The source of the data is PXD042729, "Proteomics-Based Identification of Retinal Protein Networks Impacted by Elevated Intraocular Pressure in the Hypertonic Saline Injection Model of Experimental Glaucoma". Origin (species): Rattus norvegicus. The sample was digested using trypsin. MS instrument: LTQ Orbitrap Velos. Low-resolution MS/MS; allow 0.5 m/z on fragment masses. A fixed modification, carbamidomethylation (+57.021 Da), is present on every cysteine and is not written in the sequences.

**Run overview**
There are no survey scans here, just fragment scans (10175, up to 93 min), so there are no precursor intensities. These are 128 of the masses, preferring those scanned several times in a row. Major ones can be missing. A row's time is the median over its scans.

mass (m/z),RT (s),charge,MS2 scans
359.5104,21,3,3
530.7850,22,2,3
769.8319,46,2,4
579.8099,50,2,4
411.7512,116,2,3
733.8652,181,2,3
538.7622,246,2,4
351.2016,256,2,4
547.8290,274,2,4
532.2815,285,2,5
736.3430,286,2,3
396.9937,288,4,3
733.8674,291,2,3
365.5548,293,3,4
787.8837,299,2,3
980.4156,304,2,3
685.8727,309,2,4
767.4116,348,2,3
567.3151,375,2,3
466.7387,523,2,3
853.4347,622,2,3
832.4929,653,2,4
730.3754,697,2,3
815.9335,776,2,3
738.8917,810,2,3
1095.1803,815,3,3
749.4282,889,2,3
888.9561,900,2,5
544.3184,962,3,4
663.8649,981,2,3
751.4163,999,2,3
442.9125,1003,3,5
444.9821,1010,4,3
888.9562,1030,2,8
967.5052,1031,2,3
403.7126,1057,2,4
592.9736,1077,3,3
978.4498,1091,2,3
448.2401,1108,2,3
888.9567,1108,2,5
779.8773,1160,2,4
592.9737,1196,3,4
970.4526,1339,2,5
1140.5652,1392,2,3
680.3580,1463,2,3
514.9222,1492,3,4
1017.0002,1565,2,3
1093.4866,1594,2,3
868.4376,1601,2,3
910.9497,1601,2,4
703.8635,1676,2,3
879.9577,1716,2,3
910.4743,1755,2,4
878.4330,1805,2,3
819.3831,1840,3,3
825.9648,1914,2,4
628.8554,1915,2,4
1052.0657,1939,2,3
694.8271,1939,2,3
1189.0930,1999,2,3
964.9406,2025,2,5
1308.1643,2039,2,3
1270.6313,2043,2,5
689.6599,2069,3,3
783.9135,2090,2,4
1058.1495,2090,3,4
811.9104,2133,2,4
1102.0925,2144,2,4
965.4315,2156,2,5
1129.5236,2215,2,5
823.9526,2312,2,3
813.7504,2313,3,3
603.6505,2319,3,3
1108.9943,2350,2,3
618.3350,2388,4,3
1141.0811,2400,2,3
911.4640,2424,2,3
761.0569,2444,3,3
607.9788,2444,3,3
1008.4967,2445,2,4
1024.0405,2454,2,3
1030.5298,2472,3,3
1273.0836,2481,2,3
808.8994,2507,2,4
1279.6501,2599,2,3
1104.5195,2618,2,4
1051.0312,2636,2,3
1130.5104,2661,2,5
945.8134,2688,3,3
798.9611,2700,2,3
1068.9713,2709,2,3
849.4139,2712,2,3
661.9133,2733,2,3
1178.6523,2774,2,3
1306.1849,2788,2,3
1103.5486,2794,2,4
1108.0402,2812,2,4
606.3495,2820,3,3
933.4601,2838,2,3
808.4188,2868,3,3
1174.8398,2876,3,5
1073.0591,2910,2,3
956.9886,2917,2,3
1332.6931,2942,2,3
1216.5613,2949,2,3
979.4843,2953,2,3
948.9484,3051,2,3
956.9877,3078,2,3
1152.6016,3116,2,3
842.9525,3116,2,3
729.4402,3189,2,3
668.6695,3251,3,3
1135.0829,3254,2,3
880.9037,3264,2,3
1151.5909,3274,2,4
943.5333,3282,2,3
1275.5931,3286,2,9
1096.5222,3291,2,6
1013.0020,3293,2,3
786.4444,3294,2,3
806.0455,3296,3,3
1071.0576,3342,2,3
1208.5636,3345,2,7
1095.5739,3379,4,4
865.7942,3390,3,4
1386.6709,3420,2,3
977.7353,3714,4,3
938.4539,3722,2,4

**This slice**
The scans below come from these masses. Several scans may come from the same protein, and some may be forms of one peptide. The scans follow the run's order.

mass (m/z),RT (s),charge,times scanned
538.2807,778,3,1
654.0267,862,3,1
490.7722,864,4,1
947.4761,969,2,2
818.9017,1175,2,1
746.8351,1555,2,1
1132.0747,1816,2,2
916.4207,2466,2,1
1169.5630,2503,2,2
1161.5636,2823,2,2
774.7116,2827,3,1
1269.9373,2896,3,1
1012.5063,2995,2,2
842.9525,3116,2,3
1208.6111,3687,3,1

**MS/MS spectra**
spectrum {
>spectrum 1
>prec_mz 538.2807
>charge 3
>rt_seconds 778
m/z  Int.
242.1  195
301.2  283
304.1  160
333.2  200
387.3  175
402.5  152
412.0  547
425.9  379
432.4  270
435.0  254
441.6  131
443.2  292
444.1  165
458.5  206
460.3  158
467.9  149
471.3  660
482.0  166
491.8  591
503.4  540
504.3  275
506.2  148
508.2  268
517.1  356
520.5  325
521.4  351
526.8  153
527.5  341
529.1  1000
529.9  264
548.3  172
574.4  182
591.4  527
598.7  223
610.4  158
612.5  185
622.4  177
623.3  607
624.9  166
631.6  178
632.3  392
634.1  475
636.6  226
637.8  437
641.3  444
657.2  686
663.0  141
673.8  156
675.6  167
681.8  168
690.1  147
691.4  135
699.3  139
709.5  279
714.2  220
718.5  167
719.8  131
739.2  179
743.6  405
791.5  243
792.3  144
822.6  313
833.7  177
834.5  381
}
Possible identities:
  DSHKQLLCGAAVGTR	almost certain, 99%
Annotation: 333.2 y3; 412.0 b7++; 432.4 y4; 471.3 y13+++; 491.8 b8++; 503.4 y5; 520.5 b9++; 574.4 y6; 591.4 b11++; 631.6 y7; 637.8 y12++; 641.3 b12++; 709.5 b6; 791.5 y8; 792.3 y8 isotope; 822.6 b7

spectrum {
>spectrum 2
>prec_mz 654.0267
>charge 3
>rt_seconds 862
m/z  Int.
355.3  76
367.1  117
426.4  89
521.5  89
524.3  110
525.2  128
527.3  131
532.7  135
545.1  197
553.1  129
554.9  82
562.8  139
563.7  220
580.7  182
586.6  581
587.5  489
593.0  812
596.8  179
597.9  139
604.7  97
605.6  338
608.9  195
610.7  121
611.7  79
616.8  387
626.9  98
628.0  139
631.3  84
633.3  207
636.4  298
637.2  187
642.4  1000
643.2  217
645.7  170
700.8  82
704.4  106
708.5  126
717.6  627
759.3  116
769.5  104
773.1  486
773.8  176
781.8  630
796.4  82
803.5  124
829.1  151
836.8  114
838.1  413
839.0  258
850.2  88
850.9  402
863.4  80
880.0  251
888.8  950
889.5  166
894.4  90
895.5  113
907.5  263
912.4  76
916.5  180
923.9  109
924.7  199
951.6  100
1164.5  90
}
Possible identities:
  LATLQATHDKLLQEHNK	almost certain, 99%
Annotation: 527.3 y4 or b5; 562.8 y9++; 593.0 y15+++; 596.8 b11++; 605.6 b16+++; 631.3 y10++; 708.5 b13-H2O++ or y12-H2O++; 717.6 b13++ or y12++; 781.8 y13++ or b14++; 838.1 y14++; 850.9 b15++; 863.4 y7-H2O; 888.8 y15++; 907.5 b16++; 923.9 y16++; 951.6 b9

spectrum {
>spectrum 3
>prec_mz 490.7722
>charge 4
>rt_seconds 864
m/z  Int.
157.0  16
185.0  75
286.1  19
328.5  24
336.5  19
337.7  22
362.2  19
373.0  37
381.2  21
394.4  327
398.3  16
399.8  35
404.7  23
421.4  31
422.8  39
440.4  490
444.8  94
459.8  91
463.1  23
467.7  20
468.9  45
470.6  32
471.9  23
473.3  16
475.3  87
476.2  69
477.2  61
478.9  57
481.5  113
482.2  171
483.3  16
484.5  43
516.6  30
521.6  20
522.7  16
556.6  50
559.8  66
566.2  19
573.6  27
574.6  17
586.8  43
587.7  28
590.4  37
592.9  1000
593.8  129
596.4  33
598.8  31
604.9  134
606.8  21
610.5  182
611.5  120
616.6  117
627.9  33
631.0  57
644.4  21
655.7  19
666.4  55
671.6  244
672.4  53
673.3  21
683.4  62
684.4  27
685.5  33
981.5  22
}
Possible identities:
  LATLQATHDKLLQEHNK	highly likely, 95%
Annotation: 185.0 b2; 592.9 y15+++; 610.5 y16-H2O+++; 616.6 y16+++

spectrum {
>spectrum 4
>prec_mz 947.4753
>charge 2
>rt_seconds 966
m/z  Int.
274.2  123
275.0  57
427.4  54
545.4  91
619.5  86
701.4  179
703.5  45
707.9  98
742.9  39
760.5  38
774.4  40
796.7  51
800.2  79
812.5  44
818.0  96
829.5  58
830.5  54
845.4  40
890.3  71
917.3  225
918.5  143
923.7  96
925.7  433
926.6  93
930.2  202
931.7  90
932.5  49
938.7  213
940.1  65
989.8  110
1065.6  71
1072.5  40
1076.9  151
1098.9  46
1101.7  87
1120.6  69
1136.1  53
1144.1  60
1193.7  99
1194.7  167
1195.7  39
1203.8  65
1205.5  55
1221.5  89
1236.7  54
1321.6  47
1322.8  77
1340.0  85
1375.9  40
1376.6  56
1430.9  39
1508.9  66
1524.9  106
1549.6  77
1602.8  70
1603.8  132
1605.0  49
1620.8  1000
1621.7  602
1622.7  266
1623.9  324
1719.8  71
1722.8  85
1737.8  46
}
Possible identities:
  TRENAEKFASSVQGDVR	almost certain, 99%
Annotation: 274.2 y2; 701.4 b6; 760.5 y7; 812.5 b7-NH3; 938.7 prec-H2O++; 1065.6 y10; 1193.7 y11; 1203.8 b11-H2O; 1221.5 b11; 1322.8 y12; 1375.9 y13-H2O; 1376.6 y13-NH3; 1430.9 b13-H2O; 1602.8 b15-H2O; 1603.8 b15-NH3; 1620.8 b15; 1621.7 b15 isotope; 1719.8 b16

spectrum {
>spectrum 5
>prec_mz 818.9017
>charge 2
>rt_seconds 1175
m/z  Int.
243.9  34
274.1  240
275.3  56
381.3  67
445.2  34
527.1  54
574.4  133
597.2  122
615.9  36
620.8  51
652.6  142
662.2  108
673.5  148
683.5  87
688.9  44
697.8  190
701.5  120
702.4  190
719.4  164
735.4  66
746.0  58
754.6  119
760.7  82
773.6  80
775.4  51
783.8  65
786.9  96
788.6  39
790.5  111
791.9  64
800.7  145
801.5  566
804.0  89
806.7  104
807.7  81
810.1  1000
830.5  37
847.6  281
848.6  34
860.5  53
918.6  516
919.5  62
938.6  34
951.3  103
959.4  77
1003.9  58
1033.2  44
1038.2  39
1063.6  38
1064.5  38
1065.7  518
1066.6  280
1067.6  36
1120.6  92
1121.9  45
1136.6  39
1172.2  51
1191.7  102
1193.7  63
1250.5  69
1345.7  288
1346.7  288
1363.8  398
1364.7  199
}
Against scan 4, the neutral mass is about 257.15 Da lighter. Recurring here: scan 4's y7, y10 and y11. Shifted by that mass: scan 4's b15 to 1363.8 (b13 here).
Possible identities:
  ENAEKFASSVQGDVR	almost certain, 99%
Annotation: 574.4 y5; 662.2 y12++; 673.5 y6; 697.8 y13++; 701.5 b6-H2O; 702.4 b6-NH3; 719.4 b6; 754.6 y14++; 760.7 y7; 790.5 b7; 810.1 prec-H2O++; 830.5 y8-NH3; 847.6 y8; 848.6 y8 isotope; 860.5 b8-NH3; 918.6 y9; 919.5 y9 isotope; 1063.6 b10; 1065.7 y10; 1066.6 y10 isotope; 1191.7 b11; 1193.7 y11; 1345.7 b13-H2O; 1346.7 b13-NH3; 1363.8 b13; 1364.7 b13 isotope

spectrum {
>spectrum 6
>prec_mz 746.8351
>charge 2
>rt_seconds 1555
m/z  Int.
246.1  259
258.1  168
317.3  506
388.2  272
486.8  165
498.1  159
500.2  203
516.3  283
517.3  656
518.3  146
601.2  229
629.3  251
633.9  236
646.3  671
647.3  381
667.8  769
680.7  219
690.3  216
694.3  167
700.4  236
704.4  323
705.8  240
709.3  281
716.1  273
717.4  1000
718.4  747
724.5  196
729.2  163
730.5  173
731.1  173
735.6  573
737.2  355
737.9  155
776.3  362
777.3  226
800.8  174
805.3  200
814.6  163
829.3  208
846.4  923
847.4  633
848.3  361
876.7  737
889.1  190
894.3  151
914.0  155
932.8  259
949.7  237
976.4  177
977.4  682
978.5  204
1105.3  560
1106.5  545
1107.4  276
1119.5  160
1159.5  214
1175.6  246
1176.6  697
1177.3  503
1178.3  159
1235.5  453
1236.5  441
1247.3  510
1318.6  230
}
Possible identities:
  SAVEEMEAEEAAAR	almost certain, 99%
Annotation: 246.1 y2; 258.1 b3; 317.3 y3; 388.2 y4; 498.1 b5-H2O; 500.2 y5-NH3; 516.3 b5; 517.3 y5; 518.3 y5 isotope; 629.3 b6-H2O or y6-NH3; 646.3 y6; 667.8 y12++; 700.4 y7-NH3; 717.4 y7; 737.9 prec-H2O++; 776.3 b7; 777.3 b7 isotope; 829.3 b8-H2O or y8-NH3; 846.4 y8; 976.4 b9; 977.4 y9; 978.5 y9 isotope; 1105.3 b10; 1106.5 y10; 1107.4 y10 isotope; 1176.6 b11; 1235.5 y11; 1236.5 y11 isotope; 1247.3 b12; 1318.6 b13

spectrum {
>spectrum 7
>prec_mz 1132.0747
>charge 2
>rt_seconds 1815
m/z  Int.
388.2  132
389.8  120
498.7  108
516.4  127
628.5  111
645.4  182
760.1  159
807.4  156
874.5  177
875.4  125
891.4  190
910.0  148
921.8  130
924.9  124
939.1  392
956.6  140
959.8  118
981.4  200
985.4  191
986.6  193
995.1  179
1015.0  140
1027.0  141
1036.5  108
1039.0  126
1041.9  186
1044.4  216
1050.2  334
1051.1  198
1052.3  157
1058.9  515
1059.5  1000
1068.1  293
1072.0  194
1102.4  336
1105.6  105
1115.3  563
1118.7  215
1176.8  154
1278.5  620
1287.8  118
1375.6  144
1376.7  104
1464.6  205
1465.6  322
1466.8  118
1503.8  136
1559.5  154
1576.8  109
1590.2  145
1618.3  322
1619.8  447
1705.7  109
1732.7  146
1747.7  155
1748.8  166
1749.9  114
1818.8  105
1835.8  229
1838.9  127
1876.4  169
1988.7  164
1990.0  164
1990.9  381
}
Possible identities:
  AVKELEEWYARQDEQLQK	almost certain, 99%
Annotation: 388.2 y3; 645.4 y5; 874.5 b14++; 985.4 b8; 995.1 b16++; 1044.4 y8; 1059.5 b17++; 1115.3 y9; 1278.5 y10; 1375.6 b11; 1376.7 b11 isotope; 1464.6 y11; 1705.7 y13-NH3; 1747.7 b14; 1748.8 b14 isotope; 1818.8 y14-NH3; 1835.8 y14; 1988.7 b16

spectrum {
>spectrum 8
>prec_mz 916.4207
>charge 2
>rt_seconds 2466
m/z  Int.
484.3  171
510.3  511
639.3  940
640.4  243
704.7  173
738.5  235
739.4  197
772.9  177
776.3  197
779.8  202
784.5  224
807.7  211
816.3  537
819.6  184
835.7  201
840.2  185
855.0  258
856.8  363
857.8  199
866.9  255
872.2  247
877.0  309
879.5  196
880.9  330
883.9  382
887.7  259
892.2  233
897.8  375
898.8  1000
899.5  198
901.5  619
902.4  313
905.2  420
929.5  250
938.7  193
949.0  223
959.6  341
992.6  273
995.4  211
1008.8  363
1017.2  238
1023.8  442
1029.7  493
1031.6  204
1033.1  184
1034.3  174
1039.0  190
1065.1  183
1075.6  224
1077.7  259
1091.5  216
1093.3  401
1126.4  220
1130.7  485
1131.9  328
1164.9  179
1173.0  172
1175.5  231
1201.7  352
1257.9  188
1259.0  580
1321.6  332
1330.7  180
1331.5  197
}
Possible identities:
  VTGNEEATQYVEGMFR as its M+1 isotope	almost certain, 98%
Annotation: 484.3 b5-NH3; 510.3 y4; 639.3 y5; 640.4 y5 isotope; 738.5 y6; 784.5 b8-H2O; 816.3 y14++; 901.5 y7; 902.4 y7 isotope; 1029.7 y8; 1075.6 b10-H2O; 1130.7 y9; 1131.9 y9 isotope; 1175.5 b11-NH3; 1201.7 y10; 1321.6 b12; 1330.7 y11

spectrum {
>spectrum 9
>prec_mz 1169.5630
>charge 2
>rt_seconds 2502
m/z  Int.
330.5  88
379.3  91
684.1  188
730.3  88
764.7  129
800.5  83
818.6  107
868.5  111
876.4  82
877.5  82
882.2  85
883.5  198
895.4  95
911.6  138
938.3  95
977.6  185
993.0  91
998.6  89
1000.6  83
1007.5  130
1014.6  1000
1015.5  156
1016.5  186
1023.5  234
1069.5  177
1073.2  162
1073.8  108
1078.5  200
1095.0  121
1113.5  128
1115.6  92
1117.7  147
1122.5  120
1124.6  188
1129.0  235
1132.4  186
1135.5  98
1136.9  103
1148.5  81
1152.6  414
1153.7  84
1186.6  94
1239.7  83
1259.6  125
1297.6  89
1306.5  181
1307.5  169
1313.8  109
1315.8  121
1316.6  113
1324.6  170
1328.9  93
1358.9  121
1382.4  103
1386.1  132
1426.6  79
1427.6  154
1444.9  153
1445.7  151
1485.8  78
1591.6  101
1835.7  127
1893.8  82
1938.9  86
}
Possible identities:
  SLAQEM[Oxidation]AFEEATPVDSLGGEKI	highly likely, 90%
Annotation: 730.3 b7-NH3; 800.5 y8-H2O; 818.6 y8; 876.4 b8-H2O; 1014.6 y10; 1015.5 y10 isotope; 1023.5 b9; 1069.5 y20++; 1115.6 y11; 1124.6 a10; 1135.5 b10-NH3; 1152.6 b10; 1153.7 b10 isotope; 1186.6 y12; 1315.8 y13; 1316.6 y13 isotope; 1324.6 b12; 1426.6 y14-H2O; 1444.9 y14; 1445.7 y14 isotope; 1938.9 y18

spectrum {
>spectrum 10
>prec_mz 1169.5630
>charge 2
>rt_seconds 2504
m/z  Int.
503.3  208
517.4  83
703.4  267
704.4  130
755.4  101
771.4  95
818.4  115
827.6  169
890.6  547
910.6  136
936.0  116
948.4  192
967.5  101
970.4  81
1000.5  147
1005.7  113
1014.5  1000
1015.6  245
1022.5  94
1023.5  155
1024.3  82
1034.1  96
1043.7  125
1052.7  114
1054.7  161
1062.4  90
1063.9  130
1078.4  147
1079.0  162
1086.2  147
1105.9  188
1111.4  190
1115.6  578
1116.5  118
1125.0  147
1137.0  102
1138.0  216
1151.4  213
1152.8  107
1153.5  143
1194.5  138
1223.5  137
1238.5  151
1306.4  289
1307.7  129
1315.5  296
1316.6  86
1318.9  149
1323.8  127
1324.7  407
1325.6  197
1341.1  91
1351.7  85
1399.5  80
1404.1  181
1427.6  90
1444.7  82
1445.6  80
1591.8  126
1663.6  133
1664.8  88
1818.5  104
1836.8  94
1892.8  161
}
The same precursor as scan 9 and at about the same time. Shared peaks include scan 9's b9, b12, y8, y10, y11, y13 and y14.
Possible identities:
  SLAQEM[Oxidation]AFEEATPVDSLGGEKI	almost certain, 99%
Annotation: 503.3 y5; 703.4 y7; 704.4 y7 isotope; 818.4 y8; 1014.5 y10; 1015.6 y10 isotope; 1023.5 b9; 1024.3 b9 isotope; 1034.1 y19++; 1115.6 y11; 1116.5 y11 isotope; 1223.5 b11; 1315.5 y13; 1316.6 y13 isotope; 1324.7 b12; 1325.6 b12 isotope; 1427.6 y14-NH3; 1444.7 y14; 1445.6 y14 isotope; 1591.8 y15; 1892.8 b18

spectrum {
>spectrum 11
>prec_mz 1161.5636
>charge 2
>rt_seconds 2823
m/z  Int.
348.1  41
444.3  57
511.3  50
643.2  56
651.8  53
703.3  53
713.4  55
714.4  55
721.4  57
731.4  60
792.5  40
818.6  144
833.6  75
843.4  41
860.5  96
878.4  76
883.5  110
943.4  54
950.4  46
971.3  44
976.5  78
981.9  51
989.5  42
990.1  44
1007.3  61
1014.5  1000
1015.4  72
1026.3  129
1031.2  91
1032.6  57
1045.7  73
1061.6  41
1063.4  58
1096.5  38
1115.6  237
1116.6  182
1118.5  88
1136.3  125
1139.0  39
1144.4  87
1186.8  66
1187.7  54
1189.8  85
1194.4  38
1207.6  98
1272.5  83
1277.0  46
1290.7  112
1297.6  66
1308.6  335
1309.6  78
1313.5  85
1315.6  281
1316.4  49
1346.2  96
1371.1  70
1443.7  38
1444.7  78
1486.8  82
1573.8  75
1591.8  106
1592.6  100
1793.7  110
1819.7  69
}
Relative to scan 9, the neutral mass is about 16.00 Da lighter. Shared peaks include scan 9's y8, y10, y11, y13 and y14. Moved by the same mass, divided by the ion's charge: scan 9's b9 to 1007.3, b10 to 1136.3, b12 to 1308.6, y20++ to 1061.6.
Possible identities:
  SLAQEMAFEEATPVDSLGGEKI	almost certain, 99%
Annotation: 511.3 b5-H2O; 643.2 b6-NH3; 713.4 b7-H2O; 731.4 b7; 818.6 y8; 860.5 b8-H2O; 878.4 b8; 989.5 b9-H2O; 1007.3 b9; 1014.5 y10; 1015.4 y10 isotope; 1026.3 y19++; 1061.6 y20++; 1115.6 y11; 1116.6 y11 isotope; 1118.5 b10-H2O; 1136.3 b10; 1207.6 b11; 1297.6 y13-H2O; 1308.6 b12; 1309.6 b12 isotope; 1315.6 y13; 1316.4 y13 isotope; 1444.7 y14; 1486.8 b14-H2O; 1573.8 y15-H2O; 1591.8 y15; 1592.6 y15 isotope; 1793.7 y17; 1819.7 b17

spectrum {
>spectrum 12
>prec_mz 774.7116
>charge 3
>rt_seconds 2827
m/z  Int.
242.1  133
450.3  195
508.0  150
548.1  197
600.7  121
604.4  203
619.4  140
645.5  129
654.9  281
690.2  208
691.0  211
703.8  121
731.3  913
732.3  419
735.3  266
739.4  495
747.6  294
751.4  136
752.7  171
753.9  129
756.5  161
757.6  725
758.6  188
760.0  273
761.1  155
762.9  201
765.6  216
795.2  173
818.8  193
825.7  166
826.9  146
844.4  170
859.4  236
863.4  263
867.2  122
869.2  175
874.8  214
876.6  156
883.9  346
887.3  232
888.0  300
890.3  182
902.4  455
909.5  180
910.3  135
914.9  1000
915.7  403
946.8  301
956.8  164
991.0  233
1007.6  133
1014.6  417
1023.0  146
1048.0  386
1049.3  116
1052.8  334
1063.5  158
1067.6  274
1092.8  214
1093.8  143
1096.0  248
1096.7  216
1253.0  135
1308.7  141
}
Same neutral mass as scan 11, at another charge and at about the same time. Recurring here: that scan's b7, b9, b12 and y10.
Possible identities:
  SLAQEMAFEEATPVDSLGGEKI	highly likely, 90%
Annotation: 242.1 y2-H2O; 508.0 y10++; 604.4 b11++; 654.9 b12++; 731.3 b7; 732.3 b7 isotope; 752.7 b14++; 1007.6 b9; 1014.6 y10; 1023.0 b20-H2O++; 1096.0 b21++; 1308.7 b12

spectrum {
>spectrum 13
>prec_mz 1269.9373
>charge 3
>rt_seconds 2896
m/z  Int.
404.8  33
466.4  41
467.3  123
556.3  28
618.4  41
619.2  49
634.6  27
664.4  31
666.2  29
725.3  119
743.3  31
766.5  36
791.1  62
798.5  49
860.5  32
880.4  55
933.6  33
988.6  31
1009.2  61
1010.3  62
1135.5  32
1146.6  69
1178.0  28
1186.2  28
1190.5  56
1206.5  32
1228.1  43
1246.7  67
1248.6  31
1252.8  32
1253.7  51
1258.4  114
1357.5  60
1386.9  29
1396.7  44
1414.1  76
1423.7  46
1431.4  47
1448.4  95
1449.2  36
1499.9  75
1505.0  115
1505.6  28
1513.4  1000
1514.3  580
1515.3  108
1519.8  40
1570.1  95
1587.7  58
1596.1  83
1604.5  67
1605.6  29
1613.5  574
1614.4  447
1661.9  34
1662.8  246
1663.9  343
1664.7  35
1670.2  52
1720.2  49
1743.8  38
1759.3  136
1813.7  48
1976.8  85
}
Possible identities:
  QGANIVSLPECFNSPYGTNYFPEYAEKIPGESTK	highly likely, 90%
Annotation: 725.3 y13++; 1448.4 y13; 1449.2 y13 isotope; 1505.0 y26-NH3++; 1513.4 y26++; 1570.1 y27++; 1596.1 b28++; 1613.5 y28++; 1662.8 y29++; 1663.9 b30-H2O++

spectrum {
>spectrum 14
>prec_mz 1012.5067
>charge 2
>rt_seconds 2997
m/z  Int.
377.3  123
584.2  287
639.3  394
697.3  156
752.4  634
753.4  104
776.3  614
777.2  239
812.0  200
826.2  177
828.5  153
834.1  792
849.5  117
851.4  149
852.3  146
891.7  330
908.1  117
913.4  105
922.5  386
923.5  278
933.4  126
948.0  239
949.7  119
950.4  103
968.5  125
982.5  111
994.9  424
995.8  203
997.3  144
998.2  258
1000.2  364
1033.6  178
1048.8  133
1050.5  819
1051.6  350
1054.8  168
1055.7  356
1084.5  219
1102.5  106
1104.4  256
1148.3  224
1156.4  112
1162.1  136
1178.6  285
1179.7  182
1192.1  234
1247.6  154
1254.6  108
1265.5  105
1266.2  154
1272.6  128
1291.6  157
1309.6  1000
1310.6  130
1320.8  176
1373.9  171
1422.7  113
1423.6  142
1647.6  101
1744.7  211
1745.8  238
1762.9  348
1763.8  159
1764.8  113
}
Possible identities:
  ELDDELMKQAVLYVDSR	almost certain, 99%
Annotation: 377.3 y3; 584.2 b5-H2O; 639.3 y5; 697.3 b6-H2O; 752.4 y6; 753.4 y6 isotope; 776.3 y13++; 828.5 b7-H2O; 834.1 y14++; 851.4 y7; 891.7 y15++; 922.5 y8; 923.5 y8 isotope; 948.0 y16++; 1033.6 y9-NH3; 1050.5 y9; 1051.6 y9 isotope; 1084.5 b9-H2O; 1102.5 b9; 1178.6 y10; 1179.7 y10 isotope; 1254.6 b11-H2O; 1272.6 b11; 1309.6 y11; 1310.6 y11 isotope; 1422.7 y12; 1762.9 b15; 1763.8 b15 isotope

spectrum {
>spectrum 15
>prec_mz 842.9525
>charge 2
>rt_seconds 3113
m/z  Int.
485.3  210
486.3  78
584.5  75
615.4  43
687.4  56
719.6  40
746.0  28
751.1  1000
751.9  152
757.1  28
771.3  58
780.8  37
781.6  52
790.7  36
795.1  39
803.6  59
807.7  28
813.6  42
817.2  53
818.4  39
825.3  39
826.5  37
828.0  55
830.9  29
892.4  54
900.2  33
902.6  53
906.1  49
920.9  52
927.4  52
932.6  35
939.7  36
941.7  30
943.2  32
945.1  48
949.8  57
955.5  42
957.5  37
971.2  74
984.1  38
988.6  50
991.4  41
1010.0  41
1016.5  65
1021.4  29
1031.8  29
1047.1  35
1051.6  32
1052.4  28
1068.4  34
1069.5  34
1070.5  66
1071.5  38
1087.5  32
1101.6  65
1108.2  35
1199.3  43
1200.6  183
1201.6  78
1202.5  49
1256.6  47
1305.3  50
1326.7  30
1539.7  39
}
Possible identities:
  LRESERVTVETHTK	about even, 40%
  other	about even, 60%
Annotation: 771.3 b6

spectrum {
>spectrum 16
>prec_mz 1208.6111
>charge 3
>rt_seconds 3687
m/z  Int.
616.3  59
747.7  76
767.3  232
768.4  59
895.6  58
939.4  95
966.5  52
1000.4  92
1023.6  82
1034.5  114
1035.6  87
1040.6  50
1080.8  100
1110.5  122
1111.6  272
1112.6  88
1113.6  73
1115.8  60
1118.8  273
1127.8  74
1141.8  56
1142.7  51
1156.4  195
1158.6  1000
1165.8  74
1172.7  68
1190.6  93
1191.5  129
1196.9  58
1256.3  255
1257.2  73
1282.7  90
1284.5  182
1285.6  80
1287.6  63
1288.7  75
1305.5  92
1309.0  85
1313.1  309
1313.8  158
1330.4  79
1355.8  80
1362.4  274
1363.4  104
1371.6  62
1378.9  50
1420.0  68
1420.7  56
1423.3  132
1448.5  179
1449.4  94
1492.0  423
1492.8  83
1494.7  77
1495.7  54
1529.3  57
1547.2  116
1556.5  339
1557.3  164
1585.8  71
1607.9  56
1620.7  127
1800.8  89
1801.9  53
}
Possible identities:
  EAALKESGDVLLSGADIFAELGEVVSGAKPAYCEK	almost certain, 99%
Annotation: 767.3 y6; 966.5 y8; 1000.4 b10; 1023.6 y9; 1034.5 y19++; 1080.8 y31+++; 1110.5 y10; 1127.8 y21++; 1156.4 y22++; 1158.6 b23++; 1165.8 y34+++; 1190.6 y23-H2O++; 1191.5 y11-H2O; 1256.3 y24++; 1313.1 y25++; 1313.8 b13; 1362.4 y26++; 1448.5 y28++; 1492.0 y29++; 1494.7 y14; 1495.7 y14 isotope; 1547.2 y30-H2O++; 1556.5 y30++; 1585.8 b32-H2O++; 1607.9 y15; 1620.7 y31++

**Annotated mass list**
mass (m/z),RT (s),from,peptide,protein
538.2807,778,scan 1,DSHKQLLCGAAVGTR,Impdh1
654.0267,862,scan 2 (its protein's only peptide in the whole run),LATLQATHDKLLQEHNK,Optn (rests on one peptide)
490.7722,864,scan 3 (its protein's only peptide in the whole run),LATLQATHDKLLQEHNK,Optn (rests on one peptide)
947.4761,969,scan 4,TRENAEKFASSVQGDVR,Crym
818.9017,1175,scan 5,ENAEKFASSVQGDVR,Crym
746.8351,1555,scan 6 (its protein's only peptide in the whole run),SAVEEMEAEEAAAR,Dkk3 (rests on one peptide)
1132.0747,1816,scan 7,AVKELEEWYARQDEQLQK,Clta
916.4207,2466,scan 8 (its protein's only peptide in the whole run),VTGNEEATQYVEGMFR as its M+1 isotope,Guca1b (rests on one peptide)
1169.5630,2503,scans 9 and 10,SLAQEM[Oxidation]AFEEATPVDSLGGEKI,Dickkopf-related protein 3 (Q9ES33)
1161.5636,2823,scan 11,SLAQEMAFEEATPVDSLGGEKI,Dickkopf-related protein 3 (Q9ES33)
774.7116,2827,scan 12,SLAQEMAFEEATPVDSLGGEKI,Dickkopf-related protein 3 (Q9ES33)
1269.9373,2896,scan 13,QGANIVSLPECFNSPYGTNYFPEYAEKIPGESTK,Nit2
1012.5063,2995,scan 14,ELDDELMKQAVLYVDSR,Crym
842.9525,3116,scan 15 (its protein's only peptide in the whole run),LRESERVTVETHTK (only a guess),"Ttn, if the peptide is right (rests on one peptide)"
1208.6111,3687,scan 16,EAALKESGDVLLSGADIFAELGEVVSGAKPAYCEK,Crym

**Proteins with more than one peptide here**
- Scans 4, 5, 14 and 16: 4 peptides of Ketimine reductase mu-crystallin (Crym, Q9QYU4). These scans cover residues 169-185 and 234-285 of its 313 residues.